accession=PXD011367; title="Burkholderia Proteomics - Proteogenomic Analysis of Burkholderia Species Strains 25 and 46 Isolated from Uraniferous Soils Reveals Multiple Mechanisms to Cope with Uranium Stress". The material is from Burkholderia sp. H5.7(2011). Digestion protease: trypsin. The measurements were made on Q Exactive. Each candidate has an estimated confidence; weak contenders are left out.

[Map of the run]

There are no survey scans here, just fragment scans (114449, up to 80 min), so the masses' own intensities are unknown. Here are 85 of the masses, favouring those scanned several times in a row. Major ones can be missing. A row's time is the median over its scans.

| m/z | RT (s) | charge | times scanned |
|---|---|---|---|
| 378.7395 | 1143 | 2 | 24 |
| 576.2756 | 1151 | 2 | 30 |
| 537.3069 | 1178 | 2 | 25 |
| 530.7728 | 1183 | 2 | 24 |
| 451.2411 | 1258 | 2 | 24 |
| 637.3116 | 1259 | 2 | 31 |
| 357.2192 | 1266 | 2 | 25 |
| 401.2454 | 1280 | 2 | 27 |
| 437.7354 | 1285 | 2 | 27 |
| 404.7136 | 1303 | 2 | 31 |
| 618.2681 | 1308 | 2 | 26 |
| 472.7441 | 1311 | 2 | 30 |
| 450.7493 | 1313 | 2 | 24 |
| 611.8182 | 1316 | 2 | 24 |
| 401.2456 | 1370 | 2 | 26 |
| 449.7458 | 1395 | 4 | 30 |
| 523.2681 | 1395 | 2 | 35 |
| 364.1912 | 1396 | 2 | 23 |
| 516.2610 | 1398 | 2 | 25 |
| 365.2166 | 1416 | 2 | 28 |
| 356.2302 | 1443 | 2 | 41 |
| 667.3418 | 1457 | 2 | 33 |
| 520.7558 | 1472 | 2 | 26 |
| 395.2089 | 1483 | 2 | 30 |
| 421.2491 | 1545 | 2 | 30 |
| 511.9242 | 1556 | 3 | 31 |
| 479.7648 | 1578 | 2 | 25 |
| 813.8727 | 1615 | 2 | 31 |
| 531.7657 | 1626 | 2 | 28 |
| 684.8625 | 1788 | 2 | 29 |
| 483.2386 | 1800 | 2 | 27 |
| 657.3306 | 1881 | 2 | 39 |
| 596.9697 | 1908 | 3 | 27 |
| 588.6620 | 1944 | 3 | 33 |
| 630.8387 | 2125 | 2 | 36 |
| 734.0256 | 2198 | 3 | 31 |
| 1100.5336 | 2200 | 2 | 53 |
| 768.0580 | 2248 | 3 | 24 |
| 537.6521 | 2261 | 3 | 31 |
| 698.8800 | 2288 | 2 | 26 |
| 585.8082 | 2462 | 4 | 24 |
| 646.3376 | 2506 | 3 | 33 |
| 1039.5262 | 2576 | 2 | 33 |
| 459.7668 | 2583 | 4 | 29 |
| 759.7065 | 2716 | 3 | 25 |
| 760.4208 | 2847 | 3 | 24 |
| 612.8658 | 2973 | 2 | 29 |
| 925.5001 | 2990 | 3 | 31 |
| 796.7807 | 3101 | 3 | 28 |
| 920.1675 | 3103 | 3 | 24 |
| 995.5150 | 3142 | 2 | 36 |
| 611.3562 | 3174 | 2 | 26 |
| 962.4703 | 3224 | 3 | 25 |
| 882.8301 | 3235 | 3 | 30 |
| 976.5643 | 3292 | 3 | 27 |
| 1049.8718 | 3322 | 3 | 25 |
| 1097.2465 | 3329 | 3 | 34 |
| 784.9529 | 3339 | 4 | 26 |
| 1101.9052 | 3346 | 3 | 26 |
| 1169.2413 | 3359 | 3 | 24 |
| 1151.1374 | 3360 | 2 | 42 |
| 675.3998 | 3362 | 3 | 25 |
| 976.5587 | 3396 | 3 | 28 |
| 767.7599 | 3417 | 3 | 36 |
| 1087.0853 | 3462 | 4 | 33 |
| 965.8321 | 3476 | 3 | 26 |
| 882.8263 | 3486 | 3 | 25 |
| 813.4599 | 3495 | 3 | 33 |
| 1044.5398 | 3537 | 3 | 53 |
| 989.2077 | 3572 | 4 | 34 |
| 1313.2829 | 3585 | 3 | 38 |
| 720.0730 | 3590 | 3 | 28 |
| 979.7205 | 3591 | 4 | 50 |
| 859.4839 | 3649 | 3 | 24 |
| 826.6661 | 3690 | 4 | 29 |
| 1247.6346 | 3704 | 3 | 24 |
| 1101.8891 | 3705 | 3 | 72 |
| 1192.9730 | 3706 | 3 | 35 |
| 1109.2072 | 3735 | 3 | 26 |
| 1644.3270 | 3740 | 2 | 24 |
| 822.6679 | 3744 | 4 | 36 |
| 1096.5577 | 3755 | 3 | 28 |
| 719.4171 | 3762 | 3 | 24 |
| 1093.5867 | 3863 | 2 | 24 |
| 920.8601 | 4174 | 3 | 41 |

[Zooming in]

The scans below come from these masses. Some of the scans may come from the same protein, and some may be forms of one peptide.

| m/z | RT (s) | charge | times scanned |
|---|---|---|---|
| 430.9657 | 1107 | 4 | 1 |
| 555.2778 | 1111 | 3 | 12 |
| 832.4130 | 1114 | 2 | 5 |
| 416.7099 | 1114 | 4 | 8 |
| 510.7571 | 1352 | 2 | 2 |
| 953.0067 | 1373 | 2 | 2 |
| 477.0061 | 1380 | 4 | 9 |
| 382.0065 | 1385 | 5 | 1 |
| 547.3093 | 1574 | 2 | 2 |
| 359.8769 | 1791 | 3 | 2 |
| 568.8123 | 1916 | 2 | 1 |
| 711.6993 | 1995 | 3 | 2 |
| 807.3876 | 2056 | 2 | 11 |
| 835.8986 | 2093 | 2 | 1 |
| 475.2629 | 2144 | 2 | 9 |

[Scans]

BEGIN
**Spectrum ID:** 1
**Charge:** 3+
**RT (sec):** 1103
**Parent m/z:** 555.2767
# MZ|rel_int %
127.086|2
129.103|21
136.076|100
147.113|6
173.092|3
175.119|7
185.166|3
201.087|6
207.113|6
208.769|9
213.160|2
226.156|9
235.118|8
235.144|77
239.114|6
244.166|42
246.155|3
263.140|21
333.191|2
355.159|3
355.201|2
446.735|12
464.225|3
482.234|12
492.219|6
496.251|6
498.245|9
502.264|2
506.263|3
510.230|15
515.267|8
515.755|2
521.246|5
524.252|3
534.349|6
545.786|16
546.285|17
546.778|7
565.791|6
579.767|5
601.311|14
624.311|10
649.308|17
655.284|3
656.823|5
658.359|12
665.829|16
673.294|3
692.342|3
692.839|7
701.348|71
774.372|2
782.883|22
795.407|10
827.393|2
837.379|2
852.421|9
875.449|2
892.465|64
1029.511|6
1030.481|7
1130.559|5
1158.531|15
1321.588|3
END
Ions assigned: 129.10: y1-H2O+ | 136.08: Imm-Y | 147.11: y1+ | 173.09: int(AT) | 201.09: int(AE) | 226.16: y2-H2O+ | 235.12: int(HP) | 235.14: a2+ | 239.11: int(TH) | 244.17: y2+ | 263.14: b2+ | 355.20: y3-NH3+ | 446.74: y8++ | 506.26: y9-H2O++ | 515.27: y9++ | 521.25: int(PHSAQ) | 565.79: y10++ | 601.31: y11++ | 649.31: int(PHSAQQ) | 656.82: y12-H2O++ | 658.36: y6+ | 665.83: y12++ | 692.34: y13-H2O++ | 692.84: y13-NH3++ | 701.35: y13++ | 774.37: y14-NH3++ | 782.88: y14++ | 795.41: y7+ | 875.45: y8-NH3+ | 892.47: y8+ | 1029.51: y9+ | 1130.56: y10+
Peptide: VYAEATHPHSAQQPK
Probability correct: 0.99

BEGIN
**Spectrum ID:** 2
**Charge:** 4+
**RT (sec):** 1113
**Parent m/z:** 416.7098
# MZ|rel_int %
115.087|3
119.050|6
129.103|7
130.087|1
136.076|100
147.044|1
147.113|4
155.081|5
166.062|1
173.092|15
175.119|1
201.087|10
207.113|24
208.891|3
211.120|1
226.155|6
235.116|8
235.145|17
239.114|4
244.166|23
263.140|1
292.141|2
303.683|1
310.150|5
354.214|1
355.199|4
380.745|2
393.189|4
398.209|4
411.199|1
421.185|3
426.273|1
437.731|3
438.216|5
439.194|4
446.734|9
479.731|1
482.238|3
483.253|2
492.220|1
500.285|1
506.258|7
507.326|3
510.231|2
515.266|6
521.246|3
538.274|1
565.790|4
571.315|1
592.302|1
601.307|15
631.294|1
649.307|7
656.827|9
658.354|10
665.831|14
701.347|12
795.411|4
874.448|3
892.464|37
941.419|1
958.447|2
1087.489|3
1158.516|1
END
Same neutral mass as scan 1, at another charge and at about the same time. Shared peaks include scan 1's y7+, y8+, y8++, y9++, y10++, y11++, y12++ and y13++.
Ions assigned: 129.10: y1-H2O+ | 130.09: y1-NH3+ | 136.08: Imm-Y | 147.11: y1+ | 155.08: int(AT-H2O) | 173.09: int(AT) | 201.09: int(AE) | 211.12: int(TH-CO) | 226.16: y2-H2O+ | 235.15: a2+ | 239.11: int(TH) | 244.17: y2+ | 263.14: b2+ | 292.14: int(ATH-H2O) | 310.15: int(ATH) | 354.21: y3-H2O+ | 355.20: y3-NH3+ | 393.19: int(PHSA) | 398.21: y7++ | 437.73: y8-H2O++ | 439.19: int(EATH) | 446.73: y8++ | 483.25: y4-NH3+ | 500.29: y4+ | 506.26: y9-H2O++ | 515.27: y9++ | 521.25: int(PHSAQ) | 565.79: y10++ | 571.32: y5+ | 592.30: y11-H2O++ | 601.31: y11++ | 649.31: int(PHSAQQ) | 656.83: y12-H2O++ | 658.35: y6+ | 665.83: y12++ | 701.35: y13++ | 795.41: y7+ | 874.45: y8-H2O+ | 892.46: y8+
Peptide: VYAEATHPHSAQQPK
Probability correct: 0.99

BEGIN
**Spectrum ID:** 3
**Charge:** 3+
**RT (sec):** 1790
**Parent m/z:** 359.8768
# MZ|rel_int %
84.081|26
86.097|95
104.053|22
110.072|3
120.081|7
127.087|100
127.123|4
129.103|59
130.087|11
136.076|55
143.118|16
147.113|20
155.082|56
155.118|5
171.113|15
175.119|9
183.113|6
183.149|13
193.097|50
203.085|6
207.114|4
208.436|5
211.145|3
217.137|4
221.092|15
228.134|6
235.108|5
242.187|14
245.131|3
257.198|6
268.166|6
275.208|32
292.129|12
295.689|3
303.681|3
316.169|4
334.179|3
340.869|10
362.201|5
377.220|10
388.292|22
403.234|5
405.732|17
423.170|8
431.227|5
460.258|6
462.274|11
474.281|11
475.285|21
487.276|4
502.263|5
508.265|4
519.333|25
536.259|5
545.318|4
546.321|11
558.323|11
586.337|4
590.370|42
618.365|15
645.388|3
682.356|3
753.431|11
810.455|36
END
Ions assigned: 84.08: Imm-K-NH3 | 86.10: Imm-L/I | 104.05: Imm-M | 127.09: a2+ | 129.10: y1-H2O+ | 130.09: y1-NH3+ | 136.08: Imm-Y | 143.12: int(LG-CO) | 147.11: y1+ | 155.08: b2+ | 171.11: int(LG) | 183.15: int(PL-CO) | 193.10: int(GY-CO) | 203.09: int(AM) | 207.11: int(YA-CO) | 211.15: int(PL) | 217.14: int(MI-CO) | 221.09: int(GY) | 235.11: int(YA) | 242.19: int(IK) | 245.13: int(MI) | 257.20: y2-H2O+ | 268.17: b3+ | 275.21: y2+ | 292.13: int(GYA) | 295.69: y5++ | 316.17: int(AMI) | 334.18: int(LGY) | 340.87: y9+++ | 377.22: y6++ | 388.29: y3+ | 405.73: y7++ | 423.17: int(GYAM) | 431.23: int(PLGY) | 462.27: y8++ | 519.33: y4+ | 590.37: y5+ | 753.43: y6+ | 810.46: y7+
Peptide: GPLGYAMIKK
Probability correct: 0.99

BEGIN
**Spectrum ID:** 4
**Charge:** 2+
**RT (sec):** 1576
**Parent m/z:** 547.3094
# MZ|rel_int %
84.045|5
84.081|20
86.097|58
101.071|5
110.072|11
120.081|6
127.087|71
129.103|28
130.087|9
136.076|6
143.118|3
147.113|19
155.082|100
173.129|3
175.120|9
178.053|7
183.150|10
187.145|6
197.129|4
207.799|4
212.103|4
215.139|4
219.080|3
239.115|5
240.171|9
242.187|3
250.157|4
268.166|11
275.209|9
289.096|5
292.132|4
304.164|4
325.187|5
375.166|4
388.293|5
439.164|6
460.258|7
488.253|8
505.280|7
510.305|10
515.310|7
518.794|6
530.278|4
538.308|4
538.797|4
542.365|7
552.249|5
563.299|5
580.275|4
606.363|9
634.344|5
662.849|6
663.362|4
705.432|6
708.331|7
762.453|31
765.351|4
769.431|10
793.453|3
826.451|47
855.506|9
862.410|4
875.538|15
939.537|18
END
Compared with scan 3, the neutral mass is about 16.00 Da heavier. Recurring here: that scan's b2+, b3+, y1+, y2+ and y3+. Shifted by that mass: that scan's y5+ to 606.36, y6+ to 769.43, y7+ to 826.45.
Ions assigned: 84.08: Imm-K-NH3 | 86.10: Imm-L/I | 127.09: a2+ | 129.10: y1-H2O+ | 130.09: y1-NH3+ | 136.08: Imm-Y | 147.11: y1+ | 155.08: b2+ | 219.08: int(AM(+15.99)) | 240.17: a3+ | 242.19: int(IK) | 250.16: b3-H2O+ | 268.17: b3+ | 275.21: y2+ | 292.13: int(GYA) | 325.19: b4+ | 388.29: y3+ | 439.16: int(GYAM(+15.99)) | 460.26: a5+ | 488.25: b5+ | 515.31: precursor-CH4SO++ | 518.79: y9++ | 538.31: precursor-H2O++ | 538.80: precursor-NH3++ | 542.37: y5-CH4SO+ | 606.36: y5+ | 705.43: y6-CH4SO+ | 762.45: y7-CH4SO+ | 769.43: y6+ | 826.45: y7+ | 875.54: y8-CH4SO+ | 939.54: y8+
Peptide: GPLGYAM(+15.99)IKK
Probability correct: 0.99

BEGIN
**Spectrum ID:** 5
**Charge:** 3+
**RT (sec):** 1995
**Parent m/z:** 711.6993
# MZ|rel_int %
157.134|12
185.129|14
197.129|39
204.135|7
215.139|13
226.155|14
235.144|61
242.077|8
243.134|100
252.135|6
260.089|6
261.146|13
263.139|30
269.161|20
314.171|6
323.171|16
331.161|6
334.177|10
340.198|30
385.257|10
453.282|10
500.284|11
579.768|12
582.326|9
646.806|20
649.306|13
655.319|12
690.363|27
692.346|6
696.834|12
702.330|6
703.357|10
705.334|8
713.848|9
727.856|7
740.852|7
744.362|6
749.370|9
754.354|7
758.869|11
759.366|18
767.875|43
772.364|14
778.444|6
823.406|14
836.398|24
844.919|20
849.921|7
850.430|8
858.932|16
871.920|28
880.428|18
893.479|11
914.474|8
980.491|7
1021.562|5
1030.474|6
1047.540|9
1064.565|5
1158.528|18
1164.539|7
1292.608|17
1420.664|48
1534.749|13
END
Ions assigned: 157.13: int(AL-CO) | 185.13: int(AL) | 235.14: a2+ | 243.13: y2-H2O+ | 261.15: y2+ | 263.14: b2+ | 269.16: int(PK(+43.01)) | 314.17: int(ALE) | 334.18: b3+ | 340.20: int(PK(+43.01)A) | 453.28: int(PK(+43.01)AL) | 582.33: int(PK(+43.01)ALE) | 646.81: b12++ | 649.31: int(PHSAQQ) | 702.33: b13-NH3++ | 754.35: b7-H2O+ | 759.37: b14++ | 772.36: b7+ | 836.40: b15-NH3++ | 844.92: b15++ | 871.92: b16-NH3++ | 880.43: b16++ | 1164.54: b11+ | 1292.61: b12+ | 1420.66: b13+
Peptide: VYAEATHPHSAQQPK(+43.01)ALEI
Probability correct: 0.90

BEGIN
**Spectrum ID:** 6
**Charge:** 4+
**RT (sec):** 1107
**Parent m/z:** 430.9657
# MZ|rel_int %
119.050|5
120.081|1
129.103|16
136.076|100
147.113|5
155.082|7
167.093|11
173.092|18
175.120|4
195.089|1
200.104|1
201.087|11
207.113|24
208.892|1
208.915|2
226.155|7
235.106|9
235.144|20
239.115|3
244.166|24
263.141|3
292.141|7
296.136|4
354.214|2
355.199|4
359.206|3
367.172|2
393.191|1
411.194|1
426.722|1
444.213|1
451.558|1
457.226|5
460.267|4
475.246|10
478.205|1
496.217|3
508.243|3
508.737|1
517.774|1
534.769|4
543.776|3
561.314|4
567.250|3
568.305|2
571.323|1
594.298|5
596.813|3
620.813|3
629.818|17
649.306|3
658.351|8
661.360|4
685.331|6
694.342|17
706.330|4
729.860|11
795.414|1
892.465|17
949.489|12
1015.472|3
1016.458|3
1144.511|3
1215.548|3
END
Relative to scan 2, the neutral mass is about 57.02 Da heavier. Recurring here: that scan's b2+, y1+, y2+, y5+ and y6+. Moved by the same mass, divided by the ion's charge: scan 2's y7++ to 426.72, y8+ to 949.49, y8++ to 475.25, y9++ to 543.78, y10++ to 594.30.
Ions assigned: 129.10: y1-H2O+ | 136.08: Imm-Y | 147.11: y1+ | 155.08: int(AT-H2O) | 173.09: int(AT) | 200.10: int(AQ) | 201.09: int(AE) | 207.11: int(YA-CO) | 226.16: y2-H2O+ | 235.11: int(YA) | 235.14: a2+ | 239.12: int(TH) | 244.17: y2+ | 263.14: b2+ | 292.14: int(PH(+57.02)) | 354.21: y3-H2O+ | 355.20: y3-NH3+ | 426.72: y7++ | 475.25: y8++ | 534.77: y9-H2O++ | 543.78: y9++ | 571.32: y5+ | 594.30: y10++ | 620.81: y11-H2O++ | 629.82: y11++ | 658.35: y6+ | 685.33: y12-H2O++ | 694.34: y12++ | 706.33: int(PH(+57.02)SAQQ) | 729.86: y13++ | 949.49: y8+
Peptide: VYAEATHPH(+57.02)SAQQPK
Probability correct: 0.65
Lower-ranked matches: VYAEATH(+57.02)PHSAQQPK, probability 0.05; anything else, probability 0.30

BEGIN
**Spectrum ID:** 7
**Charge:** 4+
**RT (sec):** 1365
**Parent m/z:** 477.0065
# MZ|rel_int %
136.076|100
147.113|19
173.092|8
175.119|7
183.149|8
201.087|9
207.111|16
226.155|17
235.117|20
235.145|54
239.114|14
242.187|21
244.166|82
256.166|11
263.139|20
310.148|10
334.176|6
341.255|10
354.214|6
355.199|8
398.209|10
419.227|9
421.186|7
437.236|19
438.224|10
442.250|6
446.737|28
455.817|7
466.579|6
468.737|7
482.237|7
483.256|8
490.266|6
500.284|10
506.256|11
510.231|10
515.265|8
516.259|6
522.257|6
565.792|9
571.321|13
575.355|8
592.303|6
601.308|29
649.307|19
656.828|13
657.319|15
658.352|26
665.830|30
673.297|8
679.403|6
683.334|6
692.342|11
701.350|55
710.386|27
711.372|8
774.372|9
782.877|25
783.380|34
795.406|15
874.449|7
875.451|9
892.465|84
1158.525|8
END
Relative to scan 2, the neutral mass is about 241.19 Da heavier. Shared peaks include scan 2's y7++, y8+, y8++, y9++, y10++, y11++, y12++ and y13++.
Ions assigned: 136.08: Imm-Y | 147.11: y1+ | 173.09: int(AT) | 201.09: int(AE) | 226.16: y2-H2O+ | 235.12: int(HP) | 235.15: int(VY-CO) | 239.11: int(TH) | 242.19: b2+ | 244.17: y2+ | 263.14: int(VY) | 334.18: int(VYA) | 341.26: b3+ | 354.21: y3-H2O+ | 355.20: y3-NH3+ | 398.21: y7++ | 438.22: y8-NH3++ | 446.74: y8++ | 483.26: y4-NH3+ | 500.28: y4+ | 506.26: y9-H2O++ | 515.27: y9++ | 522.26: y14+++ | 565.79: y10++ | 571.32: y5+ | 575.36: b5+ | 592.30: y11-H2O++ | 601.31: y11++ | 649.31: int(PHSAQQ) | 656.83: y12-H2O++ | 657.32: y12-NH3++ | 658.35: y6+ | 665.83: y12++ | 692.34: y13-H2O++ | 701.35: y13++ | 774.37: y14-NH3++ | 782.88: y14++ | 783.38: y14++ isotope | 795.41: y7+ | 874.45: y8-H2O+ | 892.47: y8+
Peptide: LKVYAEATHPHSAQQPK
Probability correct: 0.99

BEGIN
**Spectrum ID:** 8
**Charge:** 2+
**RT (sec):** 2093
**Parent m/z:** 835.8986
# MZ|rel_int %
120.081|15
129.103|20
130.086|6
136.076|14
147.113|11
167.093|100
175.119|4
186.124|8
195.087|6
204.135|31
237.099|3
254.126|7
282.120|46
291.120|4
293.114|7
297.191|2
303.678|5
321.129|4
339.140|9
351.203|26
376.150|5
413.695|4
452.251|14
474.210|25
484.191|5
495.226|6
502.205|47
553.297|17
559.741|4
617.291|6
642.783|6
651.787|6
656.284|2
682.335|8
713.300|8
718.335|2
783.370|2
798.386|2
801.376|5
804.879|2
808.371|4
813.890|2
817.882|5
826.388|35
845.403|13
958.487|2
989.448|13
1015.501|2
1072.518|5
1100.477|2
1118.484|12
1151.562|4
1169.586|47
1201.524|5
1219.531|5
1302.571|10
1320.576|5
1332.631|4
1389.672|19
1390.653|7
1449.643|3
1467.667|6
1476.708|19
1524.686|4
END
Ions assigned: 120.08: Imm-F | 129.10: y1-H2O+ | 130.09: y1-NH3+ | 136.08: Imm-Y | 147.11: y1+ | 167.09: a1+ | 186.12: y2-H2O+ | 204.14: y2+ | 254.13: a2+ | 282.12: b2+ | 293.11: int(YE) | 321.13: b3-H2O+ | 339.14: b3+ | 351.20: y3+ | 413.70: b8++ | 452.25: y4+ | 474.21: a4+ | 484.19: b4-H2O+ | 495.23: b9++ | 502.21: b4+ | 553.30: y5+ | 559.74: b10++ | 617.29: int(PGGIYE) | 651.79: b12-H2O++ | 656.28: b6+ | 682.34: y6+ | 713.30: b7+ | 798.39: a8+ | 808.37: b8-H2O+ | 826.39: b8+ | 845.40: y7+ | 958.49: y8+ | 989.45: b9+ | 1015.50: y9+ | 1072.52: y10+ | 1100.48: b10-H2O+ | 1118.48: b10+ | 1151.56: y11-H2O+ | 1169.59: y11+ | 1201.52: b11-H2O+ | 1219.53: b11+ | 1302.57: b12-H2O+ | 1320.58: b12+ | 1332.63: y12+ | 1389.67: y13+ | 1449.64: b13-H2O+ | 1467.67: b13+ | 1476.71: y14+ | 1524.69: b14+
Peptide: H(+57.02)SGYPGGIYETTFGK
Probability correct: 0.90

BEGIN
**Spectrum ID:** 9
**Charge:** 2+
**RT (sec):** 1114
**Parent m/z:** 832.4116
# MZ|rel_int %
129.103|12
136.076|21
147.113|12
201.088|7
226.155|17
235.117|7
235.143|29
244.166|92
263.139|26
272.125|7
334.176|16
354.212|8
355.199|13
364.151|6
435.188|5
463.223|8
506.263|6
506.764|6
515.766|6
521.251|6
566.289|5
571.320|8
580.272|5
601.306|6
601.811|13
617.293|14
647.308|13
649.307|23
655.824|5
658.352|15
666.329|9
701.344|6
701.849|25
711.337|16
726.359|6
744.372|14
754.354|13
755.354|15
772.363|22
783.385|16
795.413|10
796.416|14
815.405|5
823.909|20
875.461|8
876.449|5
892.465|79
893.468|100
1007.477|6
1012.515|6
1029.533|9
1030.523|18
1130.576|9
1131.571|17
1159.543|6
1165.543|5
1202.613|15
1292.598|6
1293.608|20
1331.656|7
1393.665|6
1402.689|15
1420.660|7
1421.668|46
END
Same neutral mass as scan 1, in a different charge state and at about the same time. The peaks in common include scan 1's y2+, y6+, y7+, y8+, y9+, y10+, y11++ and y13++.
Ions assigned: 129.10: y1-H2O+ | 136.08: Imm-Y | 147.11: y1+ | 201.09: int(AE) | 226.16: y2-H2O+ | 235.12: int(HP) | 235.14: a2+ | 244.17: y2+ | 263.14: b2+ | 272.13: int(AEA) | 334.18: b3+ | 354.21: y3-H2O+ | 355.20: y3-NH3+ | 364.15: int(YAE) | 435.19: int(YAEA) | 463.22: b4+ | 506.26: y9-H2O++ | 506.76: y9-H2O++ isotope | 521.25: int(PHSAQ) | 571.32: y5+ | 601.31: y11++ | 617.29: b6-H2O+ | 649.31: int(PHSAQQ) | 658.35: y6+ | 701.34: y13++ | 744.37: a7+ | 754.35: b7-H2O+ | 772.36: b7+ | 795.41: y7+ | 823.91: precursor-NH3++ | 892.47: y8+ | 1029.53: y9+ | 1130.58: y10+ | 1292.60: b12+ | 1420.66: b13+
Peptide: VYAEATHPHSAQQPK
Probability correct: 0.99

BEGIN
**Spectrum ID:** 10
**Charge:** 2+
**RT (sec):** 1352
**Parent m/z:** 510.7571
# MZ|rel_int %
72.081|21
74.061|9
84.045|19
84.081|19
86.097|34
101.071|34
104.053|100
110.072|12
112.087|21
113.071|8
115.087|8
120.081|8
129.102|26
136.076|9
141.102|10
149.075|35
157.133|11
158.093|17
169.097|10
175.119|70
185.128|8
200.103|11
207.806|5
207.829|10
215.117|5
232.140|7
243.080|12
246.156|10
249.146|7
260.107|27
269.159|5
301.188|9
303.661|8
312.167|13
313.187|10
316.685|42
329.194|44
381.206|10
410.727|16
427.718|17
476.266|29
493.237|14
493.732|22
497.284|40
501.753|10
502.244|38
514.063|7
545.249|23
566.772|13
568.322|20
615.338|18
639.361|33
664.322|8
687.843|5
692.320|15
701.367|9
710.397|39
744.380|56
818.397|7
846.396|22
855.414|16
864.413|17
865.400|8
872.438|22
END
Ions assigned: 84.05: Imm-E-H2O | 101.07: Imm-Q | 104.05: Imm-M | 112.09: Imm-R-NH3 | 120.08: Imm-F | 158.09: y1-NH3+ | 175.12: y1+ | 215.12: y2-NH3+ | 232.14: y2+ | 243.08: b2-NH3+ | 260.11: b2+ | 312.17: y3-NH3+ | 316.69: y5++ | 329.19: y3+ | 381.21: y6++ | 476.27: y4+ | 501.75: precursor-H2O++ | 502.24: precursor-NH3++ | 545.25: b4+ | 615.34: y5-NH3+ | 664.32: a5+ | 692.32: b5+ | 744.38: y6-NH3+ | 818.40: a7+ | 846.40: b7+ | 872.44: y7-NH3+
Peptide: MQERFPGR
Probability correct: 0.99

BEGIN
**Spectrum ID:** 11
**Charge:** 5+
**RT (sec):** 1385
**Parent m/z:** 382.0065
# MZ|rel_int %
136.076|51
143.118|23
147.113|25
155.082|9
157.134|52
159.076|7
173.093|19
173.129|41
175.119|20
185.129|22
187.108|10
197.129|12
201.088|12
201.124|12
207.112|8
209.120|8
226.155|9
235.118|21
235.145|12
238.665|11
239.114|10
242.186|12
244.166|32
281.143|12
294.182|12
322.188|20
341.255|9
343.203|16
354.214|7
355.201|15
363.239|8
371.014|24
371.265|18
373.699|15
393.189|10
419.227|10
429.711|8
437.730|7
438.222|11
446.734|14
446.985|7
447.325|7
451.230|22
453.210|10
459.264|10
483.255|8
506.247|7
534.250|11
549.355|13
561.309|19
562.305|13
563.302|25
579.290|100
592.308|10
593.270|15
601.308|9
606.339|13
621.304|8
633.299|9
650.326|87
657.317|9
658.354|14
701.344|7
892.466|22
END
Ions assigned: 136.08: Imm-Y | 147.11: y1+ | 226.16: y2-H2O+ | 242.19: b2+ | 244.17: y2+ | 341.26: b3+ | 354.21: y3-H2O+ | 355.20: y3-NH3+ | 393.19: int(PHSA) | 437.73: y8-H2O++ | 438.22: y8-NH3++ | 446.73: y8++ | 483.26: y4-NH3+ | 592.31: y11-H2O++ | 601.31: y11++ | 657.32: y12-NH3++ | 658.35: y6+ | 701.34: y13++ | 892.47: y8+
Peptide: LKVYAEATHPHSAQQPK picked at isotope +1
Probability correct: 0.99

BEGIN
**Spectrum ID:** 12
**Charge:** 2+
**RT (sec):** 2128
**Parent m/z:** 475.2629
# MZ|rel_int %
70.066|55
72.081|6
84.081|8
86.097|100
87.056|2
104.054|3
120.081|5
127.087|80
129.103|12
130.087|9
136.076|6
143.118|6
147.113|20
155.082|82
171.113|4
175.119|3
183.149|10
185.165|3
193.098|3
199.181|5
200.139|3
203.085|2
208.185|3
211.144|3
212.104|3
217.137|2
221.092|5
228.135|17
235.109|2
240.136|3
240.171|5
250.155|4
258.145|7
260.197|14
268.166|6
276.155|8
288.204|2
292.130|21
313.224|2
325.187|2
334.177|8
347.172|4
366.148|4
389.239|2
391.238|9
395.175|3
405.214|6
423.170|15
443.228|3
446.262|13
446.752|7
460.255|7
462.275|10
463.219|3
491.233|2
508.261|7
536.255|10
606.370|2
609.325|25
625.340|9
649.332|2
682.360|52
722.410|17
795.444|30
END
Relative to scan 3, this peptide measures about 128.10 Da lighter. Recurring here: that scan's b2+, b3+ and y1+. Moved by the same mass: scan 3's y3+ to 260.20 (y2+ here), y4+ to 391.24 (y3+ here), y5+ to 462.28 (y4+ here), y6+ to 625.34 (y5+ here), y7+ to 682.36 (y6+ here).
Ions assigned: 70.07: Imm-P | 84.08: Imm-K-NH3 | 86.10: Imm-L/I | 104.05: Imm-M | 127.09: a2+ | 129.10: y1-H2O+ | 130.09: y1-NH3+ | 136.08: Imm-Y | 143.12: int(LG-CO) | 147.11: y1+ | 155.08: b2+ | 171.11: int(LG) | 183.15: int(PL-CO) | 193.10: int(GY-CO) | 203.09: int(AM) | 211.14: int(PL) | 221.09: int(GY) | 235.11: int(YA) | 240.17: a3+ | 250.16: b3-H2O+ | 260.20: y2+ | 268.17: b3+ | 292.13: int(GYA) | 325.19: b4+ | 334.18: int(LGY) | 366.15: int(YAM) | 391.24: y3+ | 405.21: int(LGYA) | 423.17: int(GYAM) | 446.75: y8++ | 462.28: y4+ | 625.34: y5+ | 682.36: y6+ | 795.44: y7+
Peptide: GPLGYAMIK
Probability correct: 0.99
Probable co-eluting peptide: GGLLYGIEK, charge 2, m/z 475.27; its peaks: 228.14: b3+ | 276.16: y2+ | 389.24: y3+ | 446.26: y4+ | 609.33: y5+ | 722.41: y6+

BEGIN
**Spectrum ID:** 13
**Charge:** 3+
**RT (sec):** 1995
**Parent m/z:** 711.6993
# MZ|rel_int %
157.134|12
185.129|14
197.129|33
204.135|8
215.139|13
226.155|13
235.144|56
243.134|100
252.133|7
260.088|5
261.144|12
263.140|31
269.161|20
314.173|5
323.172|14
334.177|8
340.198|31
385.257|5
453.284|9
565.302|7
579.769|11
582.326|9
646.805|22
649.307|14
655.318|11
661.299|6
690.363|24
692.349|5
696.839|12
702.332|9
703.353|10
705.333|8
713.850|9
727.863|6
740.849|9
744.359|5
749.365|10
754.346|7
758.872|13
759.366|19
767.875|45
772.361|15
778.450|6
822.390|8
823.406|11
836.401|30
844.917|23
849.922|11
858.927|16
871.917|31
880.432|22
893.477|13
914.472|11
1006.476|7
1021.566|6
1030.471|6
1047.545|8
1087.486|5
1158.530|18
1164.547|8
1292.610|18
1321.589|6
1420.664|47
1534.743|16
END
Same precursor as scan 5 and at about the same time. Shared peaks include scan 5's b11+, b12+, b12++, b13+, b14++, b15++, b16++ and y2+.
Ions assigned: 157.13: int(AL-CO) | 185.13: int(AL) | 235.14: a2+ | 243.13: y2-H2O+ | 261.14: y2+ | 263.14: b2+ | 269.16: int(PK(+43.01)) | 314.17: int(ALE) | 334.18: b3+ | 340.20: int(PK(+43.01)A) | 453.28: int(PK(+43.01)AL) | 582.33: int(PK(+43.01)ALE) | 646.81: b12++ | 649.31: int(PHSAQQ) | 754.35: b7-H2O+ | 759.37: b14++ | 772.36: b7+ | 836.40: b15-NH3++ | 844.92: b15++ | 871.92: b16-NH3++ | 880.43: b16++ | 1006.48: b9+ | 1164.55: b11+ | 1292.61: b12+ | 1420.66: b13+
Peptide: VYAEATHPHSAQQPK(+43.01)ALEI
Probability correct: 0.90

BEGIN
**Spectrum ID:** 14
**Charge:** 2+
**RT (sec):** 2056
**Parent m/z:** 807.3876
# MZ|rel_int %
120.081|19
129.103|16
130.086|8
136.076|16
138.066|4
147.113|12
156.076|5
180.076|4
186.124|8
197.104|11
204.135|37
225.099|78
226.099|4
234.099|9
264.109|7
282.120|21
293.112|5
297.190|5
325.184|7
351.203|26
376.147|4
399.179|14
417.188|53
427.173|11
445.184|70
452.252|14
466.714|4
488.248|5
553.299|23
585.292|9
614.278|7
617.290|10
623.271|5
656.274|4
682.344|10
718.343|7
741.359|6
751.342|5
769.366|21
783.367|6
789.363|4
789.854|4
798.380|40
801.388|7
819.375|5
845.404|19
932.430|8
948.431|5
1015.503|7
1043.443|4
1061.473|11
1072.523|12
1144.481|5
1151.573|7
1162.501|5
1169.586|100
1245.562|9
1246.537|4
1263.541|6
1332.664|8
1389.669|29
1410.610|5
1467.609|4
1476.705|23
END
Relative to scan 8, the neutral mass is about 57.02 Da lighter. Recurring here: scan 8's y5+, y6+, y7+, y9+, y10+, y11+, y13+ and y14+. Moved by the same mass: scan 8's b2+ to 225.10, b3+ to 282.12, b4+ to 445.18, b7+ to 656.27, b8+ to 769.37.
Ions assigned: 120.08: Imm-F | 129.10: y1-H2O+ | 130.09: y1-NH3+ | 136.08: Imm-Y | 147.11: y1+ | 186.12: y2-H2O+ | 197.10: a2+ | 204.14: y2+ | 225.10: b2+ | 264.11: b3-H2O+ | 282.12: b3+ | 293.11: int(YE) | 351.20: y3+ | 417.19: a4+ | 427.17: b4-H2O+ | 445.18: b4+ | 452.25: y4+ | 466.71: b9++ | 488.25: int(PGGIY) | 553.30: y5+ | 585.29: y11++ | 617.29: int(PGGIYE) | 623.27: b12-H2O++ | 656.27: b7+ | 682.34: y6+ | 751.34: b8-H2O+ | 769.37: b8+ | 798.38: precursor-H2O++ | 845.40: y7+ | 932.43: b9+ | 1015.50: y9+ | 1043.44: b10-H2O+ | 1061.47: b10+ | 1072.52: y10+ | 1151.57: y11-H2O+ | 1162.50: b11+ | 1169.59: y11+ | 1245.56: b12-H2O+ | 1332.66: y12+ | 1389.67: y13+ | 1476.71: y14+
Peptide: HSGYPGGIYETTFGK
Probability correct: 0.99

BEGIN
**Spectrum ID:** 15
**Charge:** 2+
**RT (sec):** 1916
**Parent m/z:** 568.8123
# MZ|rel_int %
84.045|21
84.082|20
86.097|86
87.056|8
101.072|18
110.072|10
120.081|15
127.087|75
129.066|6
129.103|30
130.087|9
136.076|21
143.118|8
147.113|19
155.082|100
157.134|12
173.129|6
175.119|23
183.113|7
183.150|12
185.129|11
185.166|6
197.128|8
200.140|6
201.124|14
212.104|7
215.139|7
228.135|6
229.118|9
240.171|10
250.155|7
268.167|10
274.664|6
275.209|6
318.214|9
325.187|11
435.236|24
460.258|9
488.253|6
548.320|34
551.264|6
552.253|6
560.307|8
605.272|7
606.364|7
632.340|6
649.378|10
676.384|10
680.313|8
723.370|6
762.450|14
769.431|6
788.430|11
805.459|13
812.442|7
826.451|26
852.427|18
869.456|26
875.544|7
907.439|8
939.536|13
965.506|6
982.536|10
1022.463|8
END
Against scan 4, this peptide measures about 43.01 Da heavier. The peaks in common include scan 4's b2+, b3+, b4+, b5+ and y1+. Shifted by that mass: scan 4's y2+ to 318.21, y5+ to 649.38, y6+ to 812.44, y7+ to 869.46, y8+ to 982.54.
Ions assigned: 84.08: Imm-K-NH3 | 86.10: Imm-L/I | 127.09: a2+ | 129.10: y1-H2O+ | 130.09: y1-NH3+ | 136.08: Imm-Y | 147.11: y1+ | 155.08: b2+ | 240.17: a3+ | 250.16: b3-H2O+ | 268.17: b3+ | 318.21: y2+ | 325.19: b4+ | 435.24: y7++ | 460.26: a5+ | 488.25: b5+ | 632.34: y5-NH3+ | 649.38: y5+ | 805.46: y7-CH4SO+ | 812.44: y6+ | 852.43: y7-NH3+ | 869.46: y7+ | 965.51: y8-NH3+ | 982.54: y8+
Peptide: GPLGYAM(+15.99)IK(+43.01)K
Probability correct: 0.80
Lower-ranked matches: anything else, probability 0.20

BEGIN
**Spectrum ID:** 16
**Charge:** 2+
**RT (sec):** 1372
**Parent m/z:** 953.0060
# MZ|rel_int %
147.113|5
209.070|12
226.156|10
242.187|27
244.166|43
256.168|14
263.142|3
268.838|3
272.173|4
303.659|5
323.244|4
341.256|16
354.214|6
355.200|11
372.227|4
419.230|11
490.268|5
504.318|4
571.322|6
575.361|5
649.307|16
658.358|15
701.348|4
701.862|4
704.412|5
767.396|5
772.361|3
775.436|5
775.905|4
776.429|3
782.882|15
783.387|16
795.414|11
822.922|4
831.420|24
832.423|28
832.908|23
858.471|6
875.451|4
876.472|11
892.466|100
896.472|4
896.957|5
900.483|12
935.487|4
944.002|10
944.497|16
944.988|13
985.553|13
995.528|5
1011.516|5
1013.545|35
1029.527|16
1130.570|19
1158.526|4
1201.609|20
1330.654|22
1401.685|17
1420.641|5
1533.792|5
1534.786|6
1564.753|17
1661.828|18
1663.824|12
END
The same neutral mass as scan 7, in a different charge state and at about the same time. The peaks in common include that scan's y1+, y2+, y5+, y6+, y7+, y8+, y13++ and y14++.
Ions assigned: 147.11: y1+ | 226.16: y2-H2O+ | 242.19: b2+ | 244.17: y2+ | 263.14: int(VY) | 323.24: b3-H2O+ | 341.26: b3+ | 354.21: y3-H2O+ | 355.20: y3-NH3+ | 372.23: y3+ | 504.32: b4+ | 571.32: y5+ | 575.36: b5+ | 649.31: int(PHSAQQ) | 658.36: y6+ | 701.35: y13++ | 767.40: b14++ | 775.44: b7+ | 782.88: y14++ | 783.39: y14++ isotope | 795.41: y7+ | 822.92: b15-NH3++ | 831.42: b15++ | 832.42: y15++ | 858.47: b8-H2O+ | 892.47: y8+ | 896.47: y16++ | 944.00: precursor-H2O++ | 944.50: precursor-NH3++ | 985.55: a9+ | 995.53: b9-H2O+ | 1011.52: y9-H2O+ | 1013.55: b9+ | 1029.53: y9+ | 1130.57: y10+ | 1201.61: y11+ | 1330.65: y12+ | 1401.69: y13+ | 1533.79: b14+ | 1534.79: b14+ isotope | 1564.75: y14+ | 1661.83: b15+ | 1663.82: y15+
Peptide: LKVYAEATHPHSAQQPK
Probability correct: 0.99

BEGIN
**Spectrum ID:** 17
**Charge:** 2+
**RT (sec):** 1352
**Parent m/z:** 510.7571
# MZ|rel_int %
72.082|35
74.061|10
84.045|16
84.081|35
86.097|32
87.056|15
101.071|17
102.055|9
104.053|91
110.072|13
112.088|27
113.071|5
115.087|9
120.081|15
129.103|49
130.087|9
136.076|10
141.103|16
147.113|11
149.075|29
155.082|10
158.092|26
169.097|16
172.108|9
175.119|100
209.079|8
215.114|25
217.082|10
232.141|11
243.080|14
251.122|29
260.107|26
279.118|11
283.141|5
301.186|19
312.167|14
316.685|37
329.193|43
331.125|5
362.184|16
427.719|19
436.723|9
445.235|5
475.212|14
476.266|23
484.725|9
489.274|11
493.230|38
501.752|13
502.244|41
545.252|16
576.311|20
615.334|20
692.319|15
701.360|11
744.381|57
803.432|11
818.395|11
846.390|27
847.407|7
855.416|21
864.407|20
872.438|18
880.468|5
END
The same precursor as scan 10 and at about the same time. Shared peaks include that scan's b4+, b5+, b7+, y1+, y2+, y3+, y4+ and y5++.
Ions assigned: 84.05: Imm-E-H2O | 101.07: Imm-Q | 102.06: Imm-E | 104.05: Imm-M | 112.09: Imm-R-NH3 | 120.08: Imm-F | 155.08: int(PG) | 158.09: y1-NH3+ | 175.12: y1+ | 215.11: y2-NH3+ | 232.14: y2+ | 243.08: b2-NH3+ | 260.11: b2+ | 312.17: y3-NH3+ | 316.69: y5++ | 329.19: y3+ | 436.72: y7-NH3++ | 445.24: y7++ | 476.27: y4+ | 501.75: precursor-H2O++ | 502.24: precursor-NH3++ | 545.25: b4+ | 615.33: y5-NH3+ | 692.32: b5+ | 744.38: y6-NH3+ | 818.40: a7+ | 846.39: b7+ | 872.44: y7-NH3+
Peptide: MQERFPGR
Probability correct: 0.99

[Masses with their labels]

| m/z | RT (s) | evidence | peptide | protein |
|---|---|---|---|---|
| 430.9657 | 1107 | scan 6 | VYAEATHPH(+57.02)SAQQPK (uncertain) | rplM, if the peptide is right |
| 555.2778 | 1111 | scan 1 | VYAEATHPHSAQQPK | rplM |
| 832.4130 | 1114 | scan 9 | VYAEATHPHSAQQPK | rplM |
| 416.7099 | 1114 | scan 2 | VYAEATHPHSAQQPK | rplM |
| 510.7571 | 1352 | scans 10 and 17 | MQERFPGR | rplM |
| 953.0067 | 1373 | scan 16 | LKVYAEATHPHSAQQPK | rplM |
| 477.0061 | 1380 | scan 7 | LKVYAEATHPHSAQQPK | rplM |
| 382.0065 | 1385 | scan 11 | LKVYAEATHPHSAQQPK picked at isotope +1 | rplM |
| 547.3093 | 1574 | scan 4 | GPLGYAM(+15.99)IKK | rplM |
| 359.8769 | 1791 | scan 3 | GPLGYAMIKK | rplM |
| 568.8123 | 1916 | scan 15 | GPLGYAM(+15.99)IK(+43.01)K (uncertain) | rplM, if the peptide is right |
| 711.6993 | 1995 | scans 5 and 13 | VYAEATHPHSAQQPK(+43.01)ALEI | rplM |
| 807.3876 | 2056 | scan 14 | HSGYPGGIYETTFGK | rplM |
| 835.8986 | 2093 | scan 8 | H(+57.02)SGYPGGIYETTFGK | rplM |
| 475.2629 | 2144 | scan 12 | GPLGYAMIK | rplM |

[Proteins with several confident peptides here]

- Scans 1, 2, 3, 4, 5, 7, 8, 9, 10, 11, 12, 13, 14, 16 and 17: 7 peptides of Large ribosomal subunit protein uL13 (rplM, A0AAE8T5N5, Burkholderia cepacia). These scans cover residues 111-133 and 146-176 of its 176 residues. Scans 6 and 15 may belong here too.